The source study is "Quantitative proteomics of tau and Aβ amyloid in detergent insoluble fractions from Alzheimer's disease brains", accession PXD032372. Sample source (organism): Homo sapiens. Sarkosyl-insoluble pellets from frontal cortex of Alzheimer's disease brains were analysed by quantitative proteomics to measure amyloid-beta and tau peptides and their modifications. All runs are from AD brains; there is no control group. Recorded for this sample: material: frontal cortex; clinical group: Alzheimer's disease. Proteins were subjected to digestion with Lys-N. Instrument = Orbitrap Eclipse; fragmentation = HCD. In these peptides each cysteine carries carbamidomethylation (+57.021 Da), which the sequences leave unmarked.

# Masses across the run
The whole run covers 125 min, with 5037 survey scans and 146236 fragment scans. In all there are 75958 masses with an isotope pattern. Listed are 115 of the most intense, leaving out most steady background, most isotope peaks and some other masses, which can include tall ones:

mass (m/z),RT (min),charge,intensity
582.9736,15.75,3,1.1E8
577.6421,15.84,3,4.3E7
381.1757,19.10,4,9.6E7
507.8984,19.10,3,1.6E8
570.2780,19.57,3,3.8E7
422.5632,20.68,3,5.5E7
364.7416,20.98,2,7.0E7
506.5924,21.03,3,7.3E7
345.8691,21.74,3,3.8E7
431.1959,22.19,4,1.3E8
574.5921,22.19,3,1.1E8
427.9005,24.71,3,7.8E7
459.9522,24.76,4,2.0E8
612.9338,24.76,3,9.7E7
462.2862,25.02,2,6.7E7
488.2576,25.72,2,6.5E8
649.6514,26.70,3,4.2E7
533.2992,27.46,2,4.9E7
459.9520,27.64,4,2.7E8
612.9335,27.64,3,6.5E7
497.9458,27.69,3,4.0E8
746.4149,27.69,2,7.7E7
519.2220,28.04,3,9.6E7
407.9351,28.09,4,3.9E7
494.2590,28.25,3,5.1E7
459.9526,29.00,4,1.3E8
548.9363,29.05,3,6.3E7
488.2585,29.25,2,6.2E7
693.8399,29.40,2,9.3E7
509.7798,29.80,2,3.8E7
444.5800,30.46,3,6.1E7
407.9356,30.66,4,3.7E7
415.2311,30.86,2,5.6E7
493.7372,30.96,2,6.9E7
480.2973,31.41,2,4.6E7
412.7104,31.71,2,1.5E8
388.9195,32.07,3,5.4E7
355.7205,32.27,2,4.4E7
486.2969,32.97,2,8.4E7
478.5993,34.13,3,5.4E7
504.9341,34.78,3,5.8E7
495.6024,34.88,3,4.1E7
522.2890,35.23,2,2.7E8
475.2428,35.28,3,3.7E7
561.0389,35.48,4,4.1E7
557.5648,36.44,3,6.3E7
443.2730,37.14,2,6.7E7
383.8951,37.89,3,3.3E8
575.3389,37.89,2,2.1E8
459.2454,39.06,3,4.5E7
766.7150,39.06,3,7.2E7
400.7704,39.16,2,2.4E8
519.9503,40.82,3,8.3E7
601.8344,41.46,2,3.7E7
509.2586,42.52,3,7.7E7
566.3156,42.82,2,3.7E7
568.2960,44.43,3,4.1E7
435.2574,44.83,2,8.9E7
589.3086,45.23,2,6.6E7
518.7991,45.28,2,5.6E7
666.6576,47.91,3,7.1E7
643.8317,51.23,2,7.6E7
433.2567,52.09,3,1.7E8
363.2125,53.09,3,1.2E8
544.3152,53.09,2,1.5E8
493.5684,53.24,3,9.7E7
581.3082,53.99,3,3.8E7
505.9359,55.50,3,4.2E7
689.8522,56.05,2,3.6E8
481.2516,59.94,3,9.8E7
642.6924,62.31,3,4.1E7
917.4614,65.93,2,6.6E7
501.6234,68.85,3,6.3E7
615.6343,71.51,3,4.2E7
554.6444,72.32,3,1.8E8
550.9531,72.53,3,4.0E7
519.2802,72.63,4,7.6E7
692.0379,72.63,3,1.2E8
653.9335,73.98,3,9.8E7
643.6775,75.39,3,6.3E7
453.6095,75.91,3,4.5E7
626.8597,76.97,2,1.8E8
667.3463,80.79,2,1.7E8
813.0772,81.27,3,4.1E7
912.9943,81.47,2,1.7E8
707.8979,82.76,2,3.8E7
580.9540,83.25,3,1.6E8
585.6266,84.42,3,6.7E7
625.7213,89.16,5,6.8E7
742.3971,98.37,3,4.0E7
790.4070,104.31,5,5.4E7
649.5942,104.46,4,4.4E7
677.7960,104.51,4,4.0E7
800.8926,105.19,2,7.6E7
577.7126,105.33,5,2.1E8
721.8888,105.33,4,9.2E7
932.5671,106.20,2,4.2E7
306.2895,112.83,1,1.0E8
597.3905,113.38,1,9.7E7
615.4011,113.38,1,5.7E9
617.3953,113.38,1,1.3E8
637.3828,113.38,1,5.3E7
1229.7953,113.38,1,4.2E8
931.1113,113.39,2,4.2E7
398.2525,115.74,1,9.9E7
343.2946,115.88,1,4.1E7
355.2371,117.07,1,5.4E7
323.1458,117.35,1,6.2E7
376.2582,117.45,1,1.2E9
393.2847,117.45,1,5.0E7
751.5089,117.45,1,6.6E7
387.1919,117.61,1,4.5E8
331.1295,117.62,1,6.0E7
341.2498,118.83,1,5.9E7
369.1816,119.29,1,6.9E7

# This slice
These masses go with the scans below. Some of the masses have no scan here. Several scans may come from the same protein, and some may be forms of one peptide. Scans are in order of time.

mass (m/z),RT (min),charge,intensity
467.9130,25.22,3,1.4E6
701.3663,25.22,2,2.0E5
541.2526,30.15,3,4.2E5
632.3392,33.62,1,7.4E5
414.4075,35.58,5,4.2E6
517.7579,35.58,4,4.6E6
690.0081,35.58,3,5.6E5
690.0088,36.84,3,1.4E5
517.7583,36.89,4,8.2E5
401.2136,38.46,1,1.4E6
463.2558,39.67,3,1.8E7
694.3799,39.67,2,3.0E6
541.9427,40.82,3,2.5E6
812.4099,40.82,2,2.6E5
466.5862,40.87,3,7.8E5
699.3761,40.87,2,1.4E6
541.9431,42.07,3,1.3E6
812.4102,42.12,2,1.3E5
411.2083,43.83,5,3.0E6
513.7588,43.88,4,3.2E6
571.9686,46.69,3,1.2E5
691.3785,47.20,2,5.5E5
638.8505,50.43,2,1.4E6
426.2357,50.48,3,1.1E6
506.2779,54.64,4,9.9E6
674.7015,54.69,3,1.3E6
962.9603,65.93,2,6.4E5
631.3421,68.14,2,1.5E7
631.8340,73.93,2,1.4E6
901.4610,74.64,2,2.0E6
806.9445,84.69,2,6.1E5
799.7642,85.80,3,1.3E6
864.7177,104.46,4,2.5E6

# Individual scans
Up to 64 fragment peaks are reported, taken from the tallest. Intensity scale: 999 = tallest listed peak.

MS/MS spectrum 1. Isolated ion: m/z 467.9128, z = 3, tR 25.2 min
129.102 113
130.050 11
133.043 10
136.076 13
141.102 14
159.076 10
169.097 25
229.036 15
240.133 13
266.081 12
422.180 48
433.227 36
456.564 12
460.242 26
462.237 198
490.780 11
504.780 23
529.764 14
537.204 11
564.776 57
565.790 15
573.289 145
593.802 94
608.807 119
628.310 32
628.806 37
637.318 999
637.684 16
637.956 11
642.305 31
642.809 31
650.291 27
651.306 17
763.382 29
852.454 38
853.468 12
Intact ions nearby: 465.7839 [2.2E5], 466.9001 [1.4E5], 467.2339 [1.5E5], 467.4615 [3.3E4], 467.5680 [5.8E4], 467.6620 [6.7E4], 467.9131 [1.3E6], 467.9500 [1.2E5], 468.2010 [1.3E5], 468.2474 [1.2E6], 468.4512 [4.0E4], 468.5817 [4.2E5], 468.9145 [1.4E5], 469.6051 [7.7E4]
Leading candidate: KGAPERILDRCS, probability 0.99
Source protein: Sodium/potassium-transporting ATPase subunit alpha-1 (ATP1A1, P05023) (or a close relative)
Marked peaks:
133.043: imm. C(cam)
169.097: b2-NH3
240.133: b3-NH3
266.081: y2
422.180: y3
460.242: y7^2
462.237: prec-NH3^3
490.780: b9^2
537.204: y4
564.776: y9-NH3^2
573.289: y9^2
608.807: y10^2
628.310: y11-H2O^2
628.806: y11-NH3^2
637.318: y11^2
650.291: y5
763.382: y6

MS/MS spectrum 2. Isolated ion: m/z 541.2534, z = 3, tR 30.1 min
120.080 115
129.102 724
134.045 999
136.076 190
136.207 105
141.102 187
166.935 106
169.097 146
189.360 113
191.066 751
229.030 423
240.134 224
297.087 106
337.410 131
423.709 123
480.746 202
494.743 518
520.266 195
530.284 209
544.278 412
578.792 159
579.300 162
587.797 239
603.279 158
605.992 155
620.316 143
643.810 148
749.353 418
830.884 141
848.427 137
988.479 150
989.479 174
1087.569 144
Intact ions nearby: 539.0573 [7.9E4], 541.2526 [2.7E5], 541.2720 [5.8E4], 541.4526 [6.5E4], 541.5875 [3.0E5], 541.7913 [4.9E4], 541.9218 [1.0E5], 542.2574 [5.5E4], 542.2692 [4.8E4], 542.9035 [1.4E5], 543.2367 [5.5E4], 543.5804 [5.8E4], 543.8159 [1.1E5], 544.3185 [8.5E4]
Leading candidate: GRDKYEPAAVSEQGD, probability 0.99
Source protein: Sodium/potassium-transporting ATPase subunit alpha-1 (ATP1A1, P05023)
Marked peaks:
134.045: y1
136.076: imm. Y
141.102: internal-PA-CO
169.097: internal-PA
191.066: y2
240.134: internal-PAA
423.709: b7^2
494.743: b9^2
544.278: b10^2
578.792: b11-H2O^2
587.797: b11^2
603.279: b5-NH3
620.316: b5
643.810: b12-NH3^2
749.353: b6
988.479: b9
989.479: b9+i
1087.569: b10

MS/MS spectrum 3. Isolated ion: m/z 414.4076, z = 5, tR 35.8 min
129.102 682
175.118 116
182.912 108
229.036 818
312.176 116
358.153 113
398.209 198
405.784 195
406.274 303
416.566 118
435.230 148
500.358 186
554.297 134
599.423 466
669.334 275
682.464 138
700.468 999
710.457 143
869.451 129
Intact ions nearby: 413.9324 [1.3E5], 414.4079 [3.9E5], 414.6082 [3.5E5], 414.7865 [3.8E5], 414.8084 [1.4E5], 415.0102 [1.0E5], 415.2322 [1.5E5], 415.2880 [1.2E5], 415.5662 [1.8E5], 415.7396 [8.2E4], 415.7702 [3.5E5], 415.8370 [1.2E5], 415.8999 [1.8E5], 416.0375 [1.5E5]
Leading candidate: KEVSM(ox)DDHKLSLDELHR, probability 0.90
Source protein: Sodium/potassium-transporting ATPase subunit alpha-1 (ATP1A1, P05023)
Marked peaks:
175.118: y1
312.176: y2
416.566: y10^3
435.230: y7^2
554.297: y4
669.334: y5
869.451: y7

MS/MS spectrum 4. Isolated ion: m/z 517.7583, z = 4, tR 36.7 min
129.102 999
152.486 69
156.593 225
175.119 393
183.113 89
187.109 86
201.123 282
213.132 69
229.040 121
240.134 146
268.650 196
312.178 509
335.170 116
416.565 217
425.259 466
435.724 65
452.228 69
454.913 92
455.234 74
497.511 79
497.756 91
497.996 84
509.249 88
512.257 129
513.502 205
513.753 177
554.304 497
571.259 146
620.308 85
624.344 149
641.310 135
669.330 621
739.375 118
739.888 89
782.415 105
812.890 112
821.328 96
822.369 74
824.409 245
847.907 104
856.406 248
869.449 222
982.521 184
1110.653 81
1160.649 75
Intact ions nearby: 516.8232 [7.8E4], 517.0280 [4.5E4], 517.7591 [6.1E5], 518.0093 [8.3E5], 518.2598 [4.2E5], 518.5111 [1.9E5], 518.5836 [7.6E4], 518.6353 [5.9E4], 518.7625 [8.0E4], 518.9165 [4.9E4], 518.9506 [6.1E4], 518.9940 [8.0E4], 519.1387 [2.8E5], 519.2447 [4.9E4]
Same neutral mass as scan 3, at another charge. The peaks in common include that scan's y1, y2, y4, y5, y7 and y10^3.
Leading candidate: KEVSM(ox)DDHKLSLDELHR, probability 0.99
Source protein: Sodium/potassium-transporting ATPase subunit alpha-1 (ATP1A1, P05023)
Marked peaks:
156.593: y2^2
175.119: y1
183.113: internal-LS-H2O
187.109: internal-VS
201.123: internal-LS
213.132: y3^2
240.134: b2-H2O
268.650: y4-H2O^2
312.178: y2
335.170: y5^2
416.565: y10^3
425.259: y3
454.913: y11^3
513.502: prec-NH3^4
513.753: prec-NH3^4+i
554.304: y4
624.344: y10^2
669.330: y5
739.375: y12^2
782.415: y6
812.890: y13^2
821.328: b7
822.369: b14^2
824.409: y14-CH4SO^2
847.907: y14-NH3^2
856.406: y14^2
869.449: y7
982.521: y8

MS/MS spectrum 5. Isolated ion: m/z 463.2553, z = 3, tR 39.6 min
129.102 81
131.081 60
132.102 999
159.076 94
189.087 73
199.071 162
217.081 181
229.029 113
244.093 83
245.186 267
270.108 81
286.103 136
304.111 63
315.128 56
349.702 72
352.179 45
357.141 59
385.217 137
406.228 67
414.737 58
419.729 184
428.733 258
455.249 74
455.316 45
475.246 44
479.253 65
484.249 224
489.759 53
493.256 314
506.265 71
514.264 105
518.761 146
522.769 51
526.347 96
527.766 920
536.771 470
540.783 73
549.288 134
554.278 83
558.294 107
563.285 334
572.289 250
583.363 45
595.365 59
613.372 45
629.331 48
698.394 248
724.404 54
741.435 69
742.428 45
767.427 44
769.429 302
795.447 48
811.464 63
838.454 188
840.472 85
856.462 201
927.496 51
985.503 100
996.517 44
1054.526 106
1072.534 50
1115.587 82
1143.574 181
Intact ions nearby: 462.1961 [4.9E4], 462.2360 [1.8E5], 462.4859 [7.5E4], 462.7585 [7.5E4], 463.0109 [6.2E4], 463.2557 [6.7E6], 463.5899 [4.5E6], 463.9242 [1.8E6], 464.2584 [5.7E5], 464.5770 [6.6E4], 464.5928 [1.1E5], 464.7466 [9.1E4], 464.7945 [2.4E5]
Leading candidate: KRAVAGDASESALL, probability 0.99
Source protein: Sodium/potassium-transporting ATPase subunit alpha-1 (ATP1A1, P05023)
Marked peaks:
131.081: internal-AS-CO
132.102: y1
159.076: internal-AS
189.087: internal-SE-CO
199.071: internal-SE-H2O
217.081: internal-SE
244.093: internal-AGD
245.186: y2
286.103: internal-SES-H2O
304.111: internal-SES
315.128: internal-AGDA
349.702: b7^2
385.217: b8^2
419.729: b9-H2O^2
428.733: b9^2
484.249: b10-H2O^2
493.256: b10^2
526.347: b5
527.766: b11-H2O^2
536.771: b11^2
563.285: b12-H2O^2
572.289: b12^2
583.363: b6
698.394: b7
741.435: a8
769.429: b8
838.454: b9-H2O
856.462: b9
985.503: b10
1054.526: b11-H2O
1072.534: b11
1143.574: b12

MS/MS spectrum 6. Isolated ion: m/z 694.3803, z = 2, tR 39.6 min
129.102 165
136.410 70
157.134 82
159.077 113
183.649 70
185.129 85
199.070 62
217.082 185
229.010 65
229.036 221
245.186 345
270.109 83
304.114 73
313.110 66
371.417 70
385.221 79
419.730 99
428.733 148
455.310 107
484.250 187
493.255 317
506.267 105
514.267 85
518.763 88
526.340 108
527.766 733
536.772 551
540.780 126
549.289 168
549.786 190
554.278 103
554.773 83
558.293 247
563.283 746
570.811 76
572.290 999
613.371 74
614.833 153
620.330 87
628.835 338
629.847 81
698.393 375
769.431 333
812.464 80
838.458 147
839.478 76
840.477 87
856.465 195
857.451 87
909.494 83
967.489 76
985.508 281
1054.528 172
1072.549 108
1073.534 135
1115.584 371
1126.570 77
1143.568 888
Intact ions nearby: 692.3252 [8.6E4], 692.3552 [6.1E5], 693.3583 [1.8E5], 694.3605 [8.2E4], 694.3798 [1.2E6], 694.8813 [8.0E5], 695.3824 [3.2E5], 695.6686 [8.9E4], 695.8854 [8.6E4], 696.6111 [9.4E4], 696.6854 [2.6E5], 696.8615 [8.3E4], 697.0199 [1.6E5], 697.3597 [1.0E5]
Same neutral mass as scan 5, in a different charge state and at about the same time. Shared peaks include scan 5's b9^2, b10, b10^2, b11, b11^2, b12, b12^2 and y2.
Leading candidate: KRAVAGDASESALL, probability 0.99
Source protein: Sodium/potassium-transporting ATPase subunit alpha-1 (ATP1A1, P05023)
Marked peaks:
157.134: internal-AL-CO
159.077: internal-AS
185.129: internal-AL
199.070: internal-SE-H2O
217.082: internal-SE
245.186: y2
304.114: internal-SES
385.221: b8^2
419.730: b9-H2O^2
428.733: b9^2
455.310: b4
484.250: b10-H2O^2
493.255: b10^2
526.340: b5
527.766: b11-H2O^2
536.772: b11^2
563.283: b12-H2O^2
572.290: b12^2
620.330: b13-NH3^2
628.835: b13^2
698.393: b7
769.431: b8
838.458: b9-H2O
856.465: b9
967.489: b10-H2O
985.508: b10
1054.528: b11-H2O
1072.549: b11
1115.584: a12
1143.568: b12

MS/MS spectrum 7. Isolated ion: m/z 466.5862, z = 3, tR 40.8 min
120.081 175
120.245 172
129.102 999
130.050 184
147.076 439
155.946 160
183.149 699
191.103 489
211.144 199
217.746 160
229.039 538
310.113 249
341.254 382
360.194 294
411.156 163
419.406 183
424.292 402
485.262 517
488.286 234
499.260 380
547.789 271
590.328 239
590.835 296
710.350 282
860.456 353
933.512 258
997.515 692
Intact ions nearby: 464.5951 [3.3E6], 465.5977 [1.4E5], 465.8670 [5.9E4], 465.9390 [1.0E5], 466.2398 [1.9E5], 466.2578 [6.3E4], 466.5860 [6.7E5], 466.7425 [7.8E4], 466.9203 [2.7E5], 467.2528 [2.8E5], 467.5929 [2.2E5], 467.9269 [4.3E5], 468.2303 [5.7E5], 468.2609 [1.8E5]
Leading candidate: KVIM(ox)VTGDHPITA, probability 0.99
Source protein: Sodium/potassium-transporting ATPase subunit alpha-1 (ATP1A1, P05023) (or a close relative)
Marked peaks:
191.103: y2
211.144: b2-NH3
310.113: internal-GDH
341.254: b3
360.194: internal-VIM(ox)
424.292: b4-CH4SO
488.286: b4
499.260: b9^2
547.789: b10^2
710.350: y7
860.456: b8
933.512: b9-CH4SO
997.515: b9

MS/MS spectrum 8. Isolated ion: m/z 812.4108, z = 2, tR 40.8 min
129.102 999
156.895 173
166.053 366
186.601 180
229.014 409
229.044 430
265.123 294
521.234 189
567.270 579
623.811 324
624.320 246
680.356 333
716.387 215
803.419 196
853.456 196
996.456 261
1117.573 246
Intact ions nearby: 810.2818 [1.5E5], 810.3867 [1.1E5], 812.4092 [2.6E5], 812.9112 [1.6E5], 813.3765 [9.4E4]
Leading candidate: KNPNTSEPQHLLVM(ox), probability 0.90
Source protein: Sodium/potassium-transporting ATPase subunit alpha-1 (ATP1A1, P05023)
Marked peaks:
166.053: y1
265.123: y2
567.270: b10^2
623.811: b11^2
680.356: b12^2
853.456: y7

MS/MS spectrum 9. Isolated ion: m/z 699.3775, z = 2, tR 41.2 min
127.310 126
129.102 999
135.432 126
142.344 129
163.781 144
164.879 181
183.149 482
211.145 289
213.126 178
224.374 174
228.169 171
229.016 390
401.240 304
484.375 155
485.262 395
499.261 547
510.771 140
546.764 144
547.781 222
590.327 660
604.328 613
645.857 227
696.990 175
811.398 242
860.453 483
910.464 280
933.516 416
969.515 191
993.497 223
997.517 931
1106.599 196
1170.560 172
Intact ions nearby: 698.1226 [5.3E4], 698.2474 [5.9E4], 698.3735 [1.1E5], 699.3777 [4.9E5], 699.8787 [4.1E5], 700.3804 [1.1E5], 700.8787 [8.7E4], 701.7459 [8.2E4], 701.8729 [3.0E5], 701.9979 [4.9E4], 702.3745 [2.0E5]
Same neutral mass as scan 7, in a different charge state and at about the same time. Shared peaks include that scan's b8, b9, b9^2 and b10^2.
Leading candidate: KVIM(ox)VTGDHPITA, probability 0.99
Source protein: Sodium/potassium-transporting ATPase subunit alpha-1 (ATP1A1, P05023) (or a close relative)
Marked peaks:
211.145: b2-NH3
228.169: b2
401.240: y4
499.261: b9^2
547.781: b10^2
604.328: b11^2
645.857: b12-H2O^2
811.398: y8
860.453: b8
910.464: y9
933.516: b9-CH4SO
969.515: a9
993.497: y10-CH4SO
997.517: b9

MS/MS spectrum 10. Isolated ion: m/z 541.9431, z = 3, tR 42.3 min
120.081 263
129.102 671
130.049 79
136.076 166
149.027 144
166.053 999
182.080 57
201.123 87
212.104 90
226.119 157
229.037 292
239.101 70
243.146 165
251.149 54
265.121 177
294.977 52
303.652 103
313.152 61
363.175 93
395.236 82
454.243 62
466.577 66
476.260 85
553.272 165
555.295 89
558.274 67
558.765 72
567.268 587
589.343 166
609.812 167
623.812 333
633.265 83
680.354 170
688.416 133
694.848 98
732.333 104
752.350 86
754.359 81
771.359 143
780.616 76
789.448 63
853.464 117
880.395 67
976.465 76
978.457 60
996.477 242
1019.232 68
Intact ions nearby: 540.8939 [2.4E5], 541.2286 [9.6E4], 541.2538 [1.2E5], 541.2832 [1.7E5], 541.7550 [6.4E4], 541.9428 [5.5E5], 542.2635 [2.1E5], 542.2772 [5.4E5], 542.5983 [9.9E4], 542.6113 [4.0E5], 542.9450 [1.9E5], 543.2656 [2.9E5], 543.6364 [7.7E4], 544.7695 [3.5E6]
Same neutral mass as scan 8, in a different charge state. Shared peaks include scan 8's b10^2, b11^2, b12^2, y1, y2 and y7.
Leading candidate: KNPNTSEPQHLLVM(ox), probability 0.99
Source protein: Sodium/potassium-transporting ATPase subunit alpha-1 (ATP1A1, P05023)
Marked peaks:
166.053: y1
201.123: y2-CH4SO
212.104: internal-NP
226.119: b2-NH3
243.146: b2
251.149: internal-HL
265.121: y2
313.152: b6-NH3^2
363.175: internal-PQH
454.243: b4
476.260: internal-PQHL
555.295: b5
558.274: b10-H2O^2
558.765: b10-NH3^2
567.268: b10^2
589.343: internal-PQHLL
623.812: b11^2
680.354: b12^2
688.416: internal-PQHLLV
771.359: b7
853.464: y7
978.457: b9-H2O
996.477: b9

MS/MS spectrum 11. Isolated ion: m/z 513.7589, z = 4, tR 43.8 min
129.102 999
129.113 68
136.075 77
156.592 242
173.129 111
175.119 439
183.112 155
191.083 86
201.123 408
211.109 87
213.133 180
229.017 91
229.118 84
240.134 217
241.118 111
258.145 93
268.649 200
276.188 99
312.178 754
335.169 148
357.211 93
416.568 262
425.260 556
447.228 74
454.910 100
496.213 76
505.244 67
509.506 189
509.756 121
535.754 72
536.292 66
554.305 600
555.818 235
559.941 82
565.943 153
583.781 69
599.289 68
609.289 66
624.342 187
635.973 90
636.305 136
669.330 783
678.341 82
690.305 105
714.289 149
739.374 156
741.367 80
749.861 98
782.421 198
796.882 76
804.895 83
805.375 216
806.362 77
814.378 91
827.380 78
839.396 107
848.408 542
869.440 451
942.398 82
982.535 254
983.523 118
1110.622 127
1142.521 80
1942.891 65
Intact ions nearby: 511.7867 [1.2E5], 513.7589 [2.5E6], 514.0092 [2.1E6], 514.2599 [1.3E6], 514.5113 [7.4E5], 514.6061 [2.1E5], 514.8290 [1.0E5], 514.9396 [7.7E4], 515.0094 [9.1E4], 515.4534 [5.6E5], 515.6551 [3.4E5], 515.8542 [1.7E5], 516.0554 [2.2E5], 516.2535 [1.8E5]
Against scan 3, this peptide measures about 16.00 Da lighter. Shared peaks include that scan's y1, y2, y4, y5, y7 and y10^3.
Leading candidate: KEVSMDDHKLSLDELHR, probability 0.99
Source protein: Sodium/potassium-transporting ATPase subunit alpha-1 (ATP1A1, P05023)
Marked peaks:
129.113: imm. R
156.592: y2^2
173.129: internal-LS-CO
175.119: y1
183.112: internal-LS-H2O
201.123: internal-LS
211.109: internal-EV-H2O
213.133: y3^2
229.118: internal-EV
240.134: b2-H2O
241.118: b2-NH3
258.145: b2
268.649: y4-H2O^2
312.178: y2
335.169: y5^2
357.211: b3
416.568: y10^3
425.260: y3
454.910: y11^3
496.213: internal-DDHK
509.506: prec-NH3^4
509.756: prec-NH3^4+i
535.754: b9^2
536.292: y4-H2O
554.305: y4
555.818: y9^2
565.943: y14^3
583.781: b10-NH3^2
624.342: y10^2
669.330: y5
690.305: b6
739.374: y12^2
749.861: b13^2
782.421: y6
804.895: y13^2
805.375: b14-H2O^2
814.378: b14^2
839.396: y14-H2O^2
848.408: y14^2
869.440: y7
942.398: b8
982.535: y8
1110.622: y9

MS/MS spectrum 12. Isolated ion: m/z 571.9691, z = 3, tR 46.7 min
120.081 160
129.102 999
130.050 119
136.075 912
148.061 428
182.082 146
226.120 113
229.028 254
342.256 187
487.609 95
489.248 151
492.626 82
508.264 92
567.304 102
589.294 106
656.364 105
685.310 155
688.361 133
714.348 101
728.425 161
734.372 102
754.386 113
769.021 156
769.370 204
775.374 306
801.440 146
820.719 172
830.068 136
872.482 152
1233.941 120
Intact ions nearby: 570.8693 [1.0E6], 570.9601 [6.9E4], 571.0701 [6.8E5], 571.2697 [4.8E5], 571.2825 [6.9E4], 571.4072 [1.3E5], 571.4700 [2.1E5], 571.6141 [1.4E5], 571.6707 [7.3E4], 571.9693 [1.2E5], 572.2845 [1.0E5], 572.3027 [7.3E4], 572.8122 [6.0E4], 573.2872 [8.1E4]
Leading candidate: KNM(ox)VPQQALVIRN(deam)GE, probability 0.95
Source protein: Sodium/potassium-transporting ATPase subunit alpha-1 (ATP1A1, P05023)
Marked peaks:
130.050: y1-H2O
148.061: y1
226.120: b2-NH3
489.248: b4
589.294: y5
688.361: y6
714.348: b6
801.440: y7
872.482: y8

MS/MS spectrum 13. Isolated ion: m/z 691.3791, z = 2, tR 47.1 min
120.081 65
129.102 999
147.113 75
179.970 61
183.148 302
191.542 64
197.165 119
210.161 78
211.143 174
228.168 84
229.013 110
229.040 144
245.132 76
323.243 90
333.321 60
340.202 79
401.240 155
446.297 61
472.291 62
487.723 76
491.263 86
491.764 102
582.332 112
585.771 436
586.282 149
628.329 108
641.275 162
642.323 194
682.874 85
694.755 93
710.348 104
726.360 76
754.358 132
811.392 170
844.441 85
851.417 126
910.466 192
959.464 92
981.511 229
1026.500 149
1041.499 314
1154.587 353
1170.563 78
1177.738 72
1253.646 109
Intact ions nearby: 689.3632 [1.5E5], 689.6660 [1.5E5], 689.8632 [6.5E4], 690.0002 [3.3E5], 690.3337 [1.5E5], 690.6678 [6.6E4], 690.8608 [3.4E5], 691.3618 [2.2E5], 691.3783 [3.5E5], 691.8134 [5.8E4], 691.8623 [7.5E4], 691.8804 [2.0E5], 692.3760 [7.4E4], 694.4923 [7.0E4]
Relative to scan 7, the neutral mass is about 15.99 Da lighter. Shared peaks include that scan's y7. Moved by the same mass, divided by the ion's charge: that scan's b4 to 472.291, b9 to 981.511, b9^2 to 491.263.
Leading candidate: KVIMVTGDHPITA, probability 0.99
Source protein: Sodium/potassium-transporting ATPase subunit alpha-1 (ATP1A1, P05023) (or a close relative)
Marked peaks:
210.161: b2-H2O
211.143: b2-NH3
228.168: b2
323.243: b3-H2O
401.240: y4
472.291: b4
491.263: b9^2
491.764: b9^2+i
682.874: prec-NH3^2
710.348: y7
811.392: y8
910.466: y9
981.511: b9
1041.499: y10
1154.587: y11
1253.646: y12

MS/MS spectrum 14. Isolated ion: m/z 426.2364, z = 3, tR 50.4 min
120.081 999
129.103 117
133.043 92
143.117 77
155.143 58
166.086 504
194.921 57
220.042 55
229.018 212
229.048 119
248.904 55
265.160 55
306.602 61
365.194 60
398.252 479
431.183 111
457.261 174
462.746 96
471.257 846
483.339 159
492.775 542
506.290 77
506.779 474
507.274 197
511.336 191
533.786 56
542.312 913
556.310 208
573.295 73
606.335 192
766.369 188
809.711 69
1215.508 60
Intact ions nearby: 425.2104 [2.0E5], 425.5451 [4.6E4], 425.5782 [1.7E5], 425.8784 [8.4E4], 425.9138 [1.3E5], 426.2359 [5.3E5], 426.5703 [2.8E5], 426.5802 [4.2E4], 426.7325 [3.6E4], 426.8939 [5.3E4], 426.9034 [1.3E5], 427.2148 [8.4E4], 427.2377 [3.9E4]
Leading candidate: RIAGLCNRAVF, probability 0.99
Source protein: Sodium/potassium-transporting ATPase subunit alpha-1 (ATP1A1, P05023) (or a close relative)
Marked peaks:
120.081: imm. F
133.043: imm. C(cam)
166.086: y1
398.252: b4
431.183: internal-CNR
462.746: b8-NH3^2
471.257: b8^2
483.339: a5
506.779: b9^2
511.336: b5
556.310: b10^2
606.335: y5
766.369: y6

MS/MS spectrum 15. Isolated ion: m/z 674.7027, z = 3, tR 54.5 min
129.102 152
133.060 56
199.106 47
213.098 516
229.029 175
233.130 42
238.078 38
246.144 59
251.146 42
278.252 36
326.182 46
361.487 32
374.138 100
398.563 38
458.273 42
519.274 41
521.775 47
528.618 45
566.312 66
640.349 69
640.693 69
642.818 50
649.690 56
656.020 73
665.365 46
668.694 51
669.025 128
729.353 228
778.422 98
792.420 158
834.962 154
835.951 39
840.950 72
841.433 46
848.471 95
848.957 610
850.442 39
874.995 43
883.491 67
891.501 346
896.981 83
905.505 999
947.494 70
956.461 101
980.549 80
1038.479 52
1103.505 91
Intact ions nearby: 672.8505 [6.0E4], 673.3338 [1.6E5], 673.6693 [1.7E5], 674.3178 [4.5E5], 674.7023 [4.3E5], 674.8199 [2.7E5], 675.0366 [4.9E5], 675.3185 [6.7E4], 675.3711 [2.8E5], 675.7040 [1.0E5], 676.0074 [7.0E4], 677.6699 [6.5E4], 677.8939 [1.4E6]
Leading candidate: KGAPERILDRCSSILLHG, probability 0.90
Source protein: Sodium/potassium-transporting ATPase subunit alpha-1 (ATP1A1, P05023)
Marked peaks:
213.098: y2
233.130: b5-H2O^2
326.182: y3
521.775: y9^2
668.694: prec-H2O^3
669.025: prec-NH3^3
792.420: b14^2
848.957: b15^2
896.981: b16-NH3^2
905.505: b16^2
947.494: y17^2
980.549: b9

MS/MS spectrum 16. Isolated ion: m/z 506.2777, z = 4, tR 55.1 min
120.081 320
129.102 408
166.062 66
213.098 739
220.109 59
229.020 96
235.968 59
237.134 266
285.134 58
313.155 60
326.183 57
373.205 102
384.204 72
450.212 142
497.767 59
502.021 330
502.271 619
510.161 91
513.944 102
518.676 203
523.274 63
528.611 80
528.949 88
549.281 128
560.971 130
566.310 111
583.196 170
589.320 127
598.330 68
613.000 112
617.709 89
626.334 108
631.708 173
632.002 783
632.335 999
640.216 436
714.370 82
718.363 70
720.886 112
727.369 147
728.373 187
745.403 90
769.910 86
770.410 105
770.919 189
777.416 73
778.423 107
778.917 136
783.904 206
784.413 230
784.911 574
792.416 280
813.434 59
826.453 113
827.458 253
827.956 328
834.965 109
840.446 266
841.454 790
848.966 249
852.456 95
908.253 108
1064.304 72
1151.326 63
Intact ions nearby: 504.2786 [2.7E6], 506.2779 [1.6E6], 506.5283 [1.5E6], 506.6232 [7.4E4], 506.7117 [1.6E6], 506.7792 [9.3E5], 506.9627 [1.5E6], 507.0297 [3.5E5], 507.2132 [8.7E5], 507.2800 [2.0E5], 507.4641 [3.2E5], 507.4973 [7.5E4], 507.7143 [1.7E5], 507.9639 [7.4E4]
Same neutral mass as scan 15, at another charge. Shared peaks include scan 15's b14^2, b15^2, y2 and y3.
Leading candidate: KGAPERILDRCSSILLHG, probability 0.90
Source protein: Sodium/potassium-transporting ATPase subunit alpha-1 (ATP1A1, P05023)
Marked peaks:
120.081: b3-H2O^2
213.098: y2
326.183: y3
502.021: prec-NH3^4
502.271: prec-NH3^4+i
513.944: y13^3
528.611: b14^3
528.949: b14^3+i
566.310: b15^3
589.320: y15^3
613.000: y16^3
632.002: y17^3
632.335: y17^3+i
727.369: b13-NH3^2
770.410: y13^2
770.919: y13^2+i
783.904: b14-NH3^2
792.416: b14^2
840.446: b15-NH3^2
848.966: b15^2

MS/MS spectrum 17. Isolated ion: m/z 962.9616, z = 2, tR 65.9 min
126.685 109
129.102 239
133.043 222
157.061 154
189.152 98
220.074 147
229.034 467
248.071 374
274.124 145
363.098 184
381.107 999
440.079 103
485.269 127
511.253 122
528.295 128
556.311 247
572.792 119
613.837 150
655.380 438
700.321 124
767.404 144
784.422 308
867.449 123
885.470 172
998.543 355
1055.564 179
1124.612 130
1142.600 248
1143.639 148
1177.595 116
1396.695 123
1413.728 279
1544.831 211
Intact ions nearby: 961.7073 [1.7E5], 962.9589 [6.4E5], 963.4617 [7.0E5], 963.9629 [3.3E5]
Leading candidate: KNLEAVETLGSTSTICSD, probability 0.99
Source protein: Sodium/potassium-transporting ATPase subunit alpha-1 (ATP1A1, P05023) (or a close relative)
Marked peaks:
133.043: imm. C(cam)
220.074: internal-CS-CO
248.071: internal-CS
274.124: internal-IC
363.098: y3-H2O
381.107: y3
485.269: b4
528.295: b10^2
556.311: b5
655.380: b6
767.404: b7-NH3
784.422: b7
867.449: b8-H2O
885.470: b8
998.543: b9
1055.564: b10
1124.612: b11-H2O
1142.600: b11
1413.728: b14-H2O
1544.831: b15

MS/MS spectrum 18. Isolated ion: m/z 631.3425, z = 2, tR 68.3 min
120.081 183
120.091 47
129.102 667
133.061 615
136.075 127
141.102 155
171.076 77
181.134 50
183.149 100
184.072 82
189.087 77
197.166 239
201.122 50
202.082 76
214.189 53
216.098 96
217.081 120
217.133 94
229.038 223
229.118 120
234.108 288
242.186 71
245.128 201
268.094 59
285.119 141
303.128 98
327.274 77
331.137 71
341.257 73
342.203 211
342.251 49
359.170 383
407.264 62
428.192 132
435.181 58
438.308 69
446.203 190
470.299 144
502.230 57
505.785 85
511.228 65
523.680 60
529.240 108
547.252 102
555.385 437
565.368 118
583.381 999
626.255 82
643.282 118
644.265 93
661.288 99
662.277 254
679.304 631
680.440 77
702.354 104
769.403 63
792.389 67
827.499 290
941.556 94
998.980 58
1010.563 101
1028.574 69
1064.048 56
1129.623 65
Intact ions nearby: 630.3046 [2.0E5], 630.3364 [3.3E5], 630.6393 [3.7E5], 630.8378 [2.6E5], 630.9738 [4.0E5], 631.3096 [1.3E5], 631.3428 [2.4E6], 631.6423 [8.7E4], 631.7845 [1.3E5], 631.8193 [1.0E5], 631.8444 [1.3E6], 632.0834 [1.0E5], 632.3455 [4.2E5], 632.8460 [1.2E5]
Leading candidate: KIVEIPFNSTN, probability 0.99
Source protein: Sodium/potassium-transporting ATPase subunit alpha-1 (ATP1A1, P05023)
Marked peaks:
120.081: imm. F
133.061: y1
171.076: internal-ST-H2O
184.072: internal-NS-H2O
189.087: internal-ST
201.122: internal-VE-CO
202.082: internal-NS
214.189: a2
216.098: y2-H2O
217.081: y2-NH3
217.133: internal-PF-CO
229.118: internal-VE
234.108: y2
242.186: b2
245.128: internal-PF
303.128: y3-H2O
341.257: b3
342.203: internal-IVE
359.170: internal-PFN
435.181: y4
446.203: internal-PFNS
470.299: b4
505.785: b9-H2O^2
547.252: internal-PFNST
555.385: a5
565.368: b5-H2O
583.381: b5
661.288: y6-H2O
662.277: y6-NH3
679.304: y6
680.440: b6
792.389: y7
827.499: b7
941.556: b8
1010.563: b9-H2O
1028.574: b9
1129.623: b10

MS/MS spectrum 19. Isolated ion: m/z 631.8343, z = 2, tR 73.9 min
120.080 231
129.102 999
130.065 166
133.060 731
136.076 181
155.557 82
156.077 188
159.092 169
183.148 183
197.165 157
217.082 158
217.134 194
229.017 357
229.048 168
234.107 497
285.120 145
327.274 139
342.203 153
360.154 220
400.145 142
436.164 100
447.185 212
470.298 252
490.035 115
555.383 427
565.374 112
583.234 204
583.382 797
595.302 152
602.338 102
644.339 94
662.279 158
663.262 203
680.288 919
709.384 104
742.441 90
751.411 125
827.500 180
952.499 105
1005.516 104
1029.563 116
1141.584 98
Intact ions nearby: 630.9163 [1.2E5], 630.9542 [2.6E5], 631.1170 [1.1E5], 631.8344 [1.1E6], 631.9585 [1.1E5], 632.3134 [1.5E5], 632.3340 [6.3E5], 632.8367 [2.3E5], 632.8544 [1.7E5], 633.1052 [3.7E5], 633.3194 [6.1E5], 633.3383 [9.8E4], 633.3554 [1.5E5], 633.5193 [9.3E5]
Relative to scan 18, the neutral mass is about 0.98 Da heavier. Recurring here: that scan's b4, b5, b7, y1 and y2. Moved by the same mass: that scan's b9 to 1029.563, y4 to 436.164, y6 to 680.288.
Leading candidate: KIVEIPFN(deam)STN, probability 0.95
Source protein: Sodium/potassium-transporting ATPase subunit alpha-1 (ATP1A1, P05023)
Marked peaks:
120.080: imm. F
133.060: y1
217.082: y2-NH3
234.107: y2
342.203: internal-IVE
360.154: internal-PFN(deam)
436.164: y4
447.185: internal-PFN(deam)S
470.298: b4
555.383: a5
565.374: b5-H2O
583.234: y5
583.382: b5
662.279: y6-H2O
663.262: y6-NH3
680.288: y6
827.500: b7
1029.563: b9

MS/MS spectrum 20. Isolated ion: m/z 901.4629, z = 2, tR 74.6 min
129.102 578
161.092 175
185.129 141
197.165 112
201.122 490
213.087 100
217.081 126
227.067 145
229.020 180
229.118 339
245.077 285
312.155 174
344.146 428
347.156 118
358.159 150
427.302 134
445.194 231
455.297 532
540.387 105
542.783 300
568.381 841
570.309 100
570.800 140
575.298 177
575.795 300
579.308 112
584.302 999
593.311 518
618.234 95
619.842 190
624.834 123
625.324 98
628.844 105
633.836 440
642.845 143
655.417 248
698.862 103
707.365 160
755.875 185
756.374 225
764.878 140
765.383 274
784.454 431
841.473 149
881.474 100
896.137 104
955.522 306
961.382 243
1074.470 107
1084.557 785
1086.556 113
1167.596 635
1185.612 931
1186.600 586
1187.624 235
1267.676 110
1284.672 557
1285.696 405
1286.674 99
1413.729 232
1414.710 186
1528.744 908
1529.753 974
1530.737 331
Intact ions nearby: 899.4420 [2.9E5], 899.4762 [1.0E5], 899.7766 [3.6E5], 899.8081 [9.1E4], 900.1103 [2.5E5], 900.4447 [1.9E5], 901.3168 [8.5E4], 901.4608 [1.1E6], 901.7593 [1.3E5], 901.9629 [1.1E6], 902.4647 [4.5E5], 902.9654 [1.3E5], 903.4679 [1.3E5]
Leading candidate: KGVGIISEGNETVEDIAA, probability 0.99
Source protein: Sodium/potassium-transporting ATPase subunit alpha-1 (ATP1A1, P05023) (or a close relative)
Marked peaks:
161.092: y2
185.129: internal-IA
201.122: internal-IS
217.081: internal-SE
227.067: internal-ED-H2O
229.118: internal-VE
245.077: internal-ED
344.146: internal-VED
358.159: internal-EDI
427.302: a5
445.194: internal-TVED
455.297: b5
540.387: a6
542.783: b11^2
568.381: b6
584.302: b12-H2O^2
593.311: b12^2
633.836: b13-H2O^2
642.845: b13^2
655.417: b7
698.862: b14-NH3^2
707.365: b14^2
755.875: b15-H2O^2
756.374: b15-NH3^2
764.878: b15^2
784.454: b8
841.473: b9
955.522: b10
1084.557: b11
1167.596: b12-H2O
1185.612: b12
1267.676: b13-NH3
1284.672: b13
1413.729: b14
1528.744: b15
1529.753: b15+i

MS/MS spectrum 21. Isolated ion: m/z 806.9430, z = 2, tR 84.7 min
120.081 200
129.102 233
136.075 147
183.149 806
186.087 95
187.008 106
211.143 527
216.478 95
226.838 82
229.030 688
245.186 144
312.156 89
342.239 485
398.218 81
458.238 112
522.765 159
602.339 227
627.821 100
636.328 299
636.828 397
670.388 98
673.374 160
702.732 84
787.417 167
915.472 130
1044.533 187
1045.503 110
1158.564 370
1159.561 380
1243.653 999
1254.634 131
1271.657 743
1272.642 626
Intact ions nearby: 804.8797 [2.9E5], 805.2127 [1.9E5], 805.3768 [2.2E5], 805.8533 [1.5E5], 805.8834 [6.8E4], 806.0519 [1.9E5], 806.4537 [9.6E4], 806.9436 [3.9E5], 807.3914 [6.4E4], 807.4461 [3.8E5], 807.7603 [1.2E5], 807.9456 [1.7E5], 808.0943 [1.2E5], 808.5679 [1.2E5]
Leading candidate: RAVFQANQENLPIL, probability 0.99
Source protein: Sodium/potassium-transporting ATPase subunit alpha-1 (ATP1A1, P05023)
Marked peaks:
120.081: imm. F
245.186: y2
342.239: y3
458.238: b8^2
522.765: b9^2
602.339: b5
627.821: b11-NH3^2
636.328: b11^2
636.828: b11^2+i
673.374: b6
787.417: b7
915.472: b8
1044.533: b9
1158.564: b10
1159.561: b10+i
1243.653: a11
1254.634: b11-NH3
1271.657: b11

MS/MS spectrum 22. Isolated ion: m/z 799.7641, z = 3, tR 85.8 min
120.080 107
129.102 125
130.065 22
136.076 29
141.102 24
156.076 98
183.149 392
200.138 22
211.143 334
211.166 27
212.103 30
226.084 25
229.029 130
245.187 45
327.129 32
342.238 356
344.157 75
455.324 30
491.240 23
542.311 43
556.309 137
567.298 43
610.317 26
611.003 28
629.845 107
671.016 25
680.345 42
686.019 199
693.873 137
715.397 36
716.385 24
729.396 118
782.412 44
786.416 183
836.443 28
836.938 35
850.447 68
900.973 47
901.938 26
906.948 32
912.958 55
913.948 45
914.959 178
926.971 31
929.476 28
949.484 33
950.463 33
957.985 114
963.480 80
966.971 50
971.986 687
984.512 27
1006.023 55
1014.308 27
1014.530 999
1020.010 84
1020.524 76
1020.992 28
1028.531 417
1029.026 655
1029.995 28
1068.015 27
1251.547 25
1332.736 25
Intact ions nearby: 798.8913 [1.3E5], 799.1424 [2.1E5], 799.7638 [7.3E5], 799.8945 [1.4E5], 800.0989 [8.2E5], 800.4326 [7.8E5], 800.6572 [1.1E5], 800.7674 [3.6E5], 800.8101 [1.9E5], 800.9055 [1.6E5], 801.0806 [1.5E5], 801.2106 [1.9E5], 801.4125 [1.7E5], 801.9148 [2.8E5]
Relative to scan 21, this peptide measures about 784.40 Da heavier. Shared peaks include that scan's y2 and y3. Shifted by that mass, divided by the ion's charge: scan 21's b8^2 to 850.447 (b15^2 here), b9^2 to 914.959 (b16^2 here), b11^2 to 1028.531 (b18^2 here).
Leading candidate: RIAGLCNRAVFQANQENLPIL, probability 0.99
Source protein: Sodium/potassium-transporting ATPase subunit alpha-1 (ATP1A1, P05023)
Marked peaks:
120.080: imm. F
183.149: internal-LP-CO
211.143: internal-LP
245.187: y2
342.238: y3
455.324: y4
556.309: b10^2
629.845: b11^2
693.873: b12^2
729.396: b13^2
786.416: b14^2
850.447: b15^2
914.959: b16^2
963.480: b17-NH3^2
971.986: b17^2
1020.010: b18-NH3^2
1020.524: y18-NH3^2
1028.531: b18^2
1029.026: y18^2

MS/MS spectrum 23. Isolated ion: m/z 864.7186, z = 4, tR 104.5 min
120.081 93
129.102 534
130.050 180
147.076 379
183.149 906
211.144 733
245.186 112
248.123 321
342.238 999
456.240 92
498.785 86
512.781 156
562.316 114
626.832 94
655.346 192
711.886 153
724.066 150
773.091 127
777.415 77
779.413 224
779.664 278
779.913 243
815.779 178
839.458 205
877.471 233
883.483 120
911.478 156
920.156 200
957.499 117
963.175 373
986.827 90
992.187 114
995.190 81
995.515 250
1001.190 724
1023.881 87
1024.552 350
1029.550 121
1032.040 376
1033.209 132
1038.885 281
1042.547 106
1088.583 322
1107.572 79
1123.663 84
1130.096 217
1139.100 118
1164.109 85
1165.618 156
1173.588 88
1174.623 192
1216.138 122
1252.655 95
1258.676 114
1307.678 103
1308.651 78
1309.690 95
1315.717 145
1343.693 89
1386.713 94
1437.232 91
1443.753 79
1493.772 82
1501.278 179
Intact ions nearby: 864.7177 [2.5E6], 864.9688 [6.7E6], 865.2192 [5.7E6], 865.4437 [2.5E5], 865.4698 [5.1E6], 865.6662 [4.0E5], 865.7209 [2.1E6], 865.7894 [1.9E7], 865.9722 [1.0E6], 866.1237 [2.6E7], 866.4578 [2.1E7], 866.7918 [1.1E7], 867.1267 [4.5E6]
Compared with scan 22, the neutral mass is about 1058.57 Da heavier. The peaks in common include that scan's y2 and y3. Shifted by that mass, divided by the ion's charge: scan 22's b13^2 to 1258.676 (b23^2 here), b14^2 to 1315.717 (b24^2 here), b17^2 to 1501.278 (b27^2 here).
Leading candidate: KTSATWLALSRIAGLCNRAVFQANQENLPIL, probability 0.90
Source protein: Sodium/potassium-transporting ATPase subunit alpha-1 (ATP1A1, P05023)
Marked peaks:
120.081: imm. F
245.186: y2
342.238: y3
724.066: b20^3
773.091: b21^3
815.779: b22^3
839.458: b23^3
877.471: b24^3
920.156: b25^3
963.175: b26^3
1001.190: b27^3
1038.885: b28^3
1042.547: b10-NH3
1258.676: b23^2
1315.717: b24^2
1501.278: b27^2

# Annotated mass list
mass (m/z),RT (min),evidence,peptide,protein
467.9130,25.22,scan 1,KGAPERILDRCS,ATP1A1 (or a close relative)
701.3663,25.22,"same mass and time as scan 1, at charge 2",KGAPERILDRCS,ATP1A1 (or a close relative)
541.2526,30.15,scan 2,GRDKYEPAAVSEQGD,ATP1A1
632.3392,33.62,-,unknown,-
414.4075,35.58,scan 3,KEVSM(ox)DDHKLSLDELHR,ATP1A1
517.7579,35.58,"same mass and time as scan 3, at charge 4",KEVSM(ox)DDHKLSLDELHR,ATP1A1
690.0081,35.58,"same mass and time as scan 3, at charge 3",KEVSM(ox)DDHKLSLDELHR,ATP1A1
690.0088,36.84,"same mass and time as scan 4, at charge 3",KEVSM(ox)DDHKLSLDELHR,ATP1A1
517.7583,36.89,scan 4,KEVSM(ox)DDHKLSLDELHR,ATP1A1
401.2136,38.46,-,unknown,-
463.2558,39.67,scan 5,KRAVAGDASESALL,ATP1A1
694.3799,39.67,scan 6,KRAVAGDASESALL,ATP1A1
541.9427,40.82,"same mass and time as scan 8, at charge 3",KNPNTSEPQHLLVM(ox),ATP1A1
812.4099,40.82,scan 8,KNPNTSEPQHLLVM(ox),ATP1A1
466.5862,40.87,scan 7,KVIM(ox)VTGDHPITA,ATP1A1 (or a close relative)
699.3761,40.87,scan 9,KVIM(ox)VTGDHPITA,ATP1A1 (or a close relative)
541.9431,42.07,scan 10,KNPNTSEPQHLLVM(ox),ATP1A1
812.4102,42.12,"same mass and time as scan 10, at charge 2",KNPNTSEPQHLLVM(ox),ATP1A1
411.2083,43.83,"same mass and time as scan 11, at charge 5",KEVSMDDHKLSLDELHR,ATP1A1
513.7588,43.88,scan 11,KEVSMDDHKLSLDELHR,ATP1A1
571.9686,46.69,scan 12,KNM(ox)VPQQALVIRN(deam)GE,ATP1A1
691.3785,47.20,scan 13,KVIMVTGDHPITA,ATP1A1 (or a close relative)
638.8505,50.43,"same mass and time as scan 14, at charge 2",RIAGLCNRAVF,ATP1A1 (or a close relative)
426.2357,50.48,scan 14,RIAGLCNRAVF,ATP1A1 (or a close relative)
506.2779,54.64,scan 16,KGAPERILDRCSSILLHG,ATP1A1
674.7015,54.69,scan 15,KGAPERILDRCSSILLHG,ATP1A1
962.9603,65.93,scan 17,KNLEAVETLGSTSTICSD,ATP1A1 (or a close relative)
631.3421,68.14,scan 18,KIVEIPFNSTN,ATP1A1
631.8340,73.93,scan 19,KIVEIPFN(deam)STN,ATP1A1
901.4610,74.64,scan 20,KGVGIISEGNETVEDIAA,ATP1A1 (or a close relative)
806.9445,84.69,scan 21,RAVFQANQENLPIL,ATP1A1
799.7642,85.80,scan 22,RIAGLCNRAVFQANQENLPIL,ATP1A1
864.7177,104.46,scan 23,KTSATWLALSRIAGLCNRAVFQANQENLPIL,ATP1A1

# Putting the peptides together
- Scans 1, 2, 3, 4, 5, 6, 7, 8, 9, 10, 11, 12, 13, 14, 15, 16, 17, 18, 19, 20, 21, 22 and 23: 15 peptides of Sodium/potassium-transporting ATPase subunit alpha-1 (ATP1A1, P05023). These scans cover residues 6-20, 37-53, 162-176, 359-376, 413-457, 476-486, 494-525, 612-624 and 629-646 of its 1023 residues. 5 of the peptides could also come from a close relative.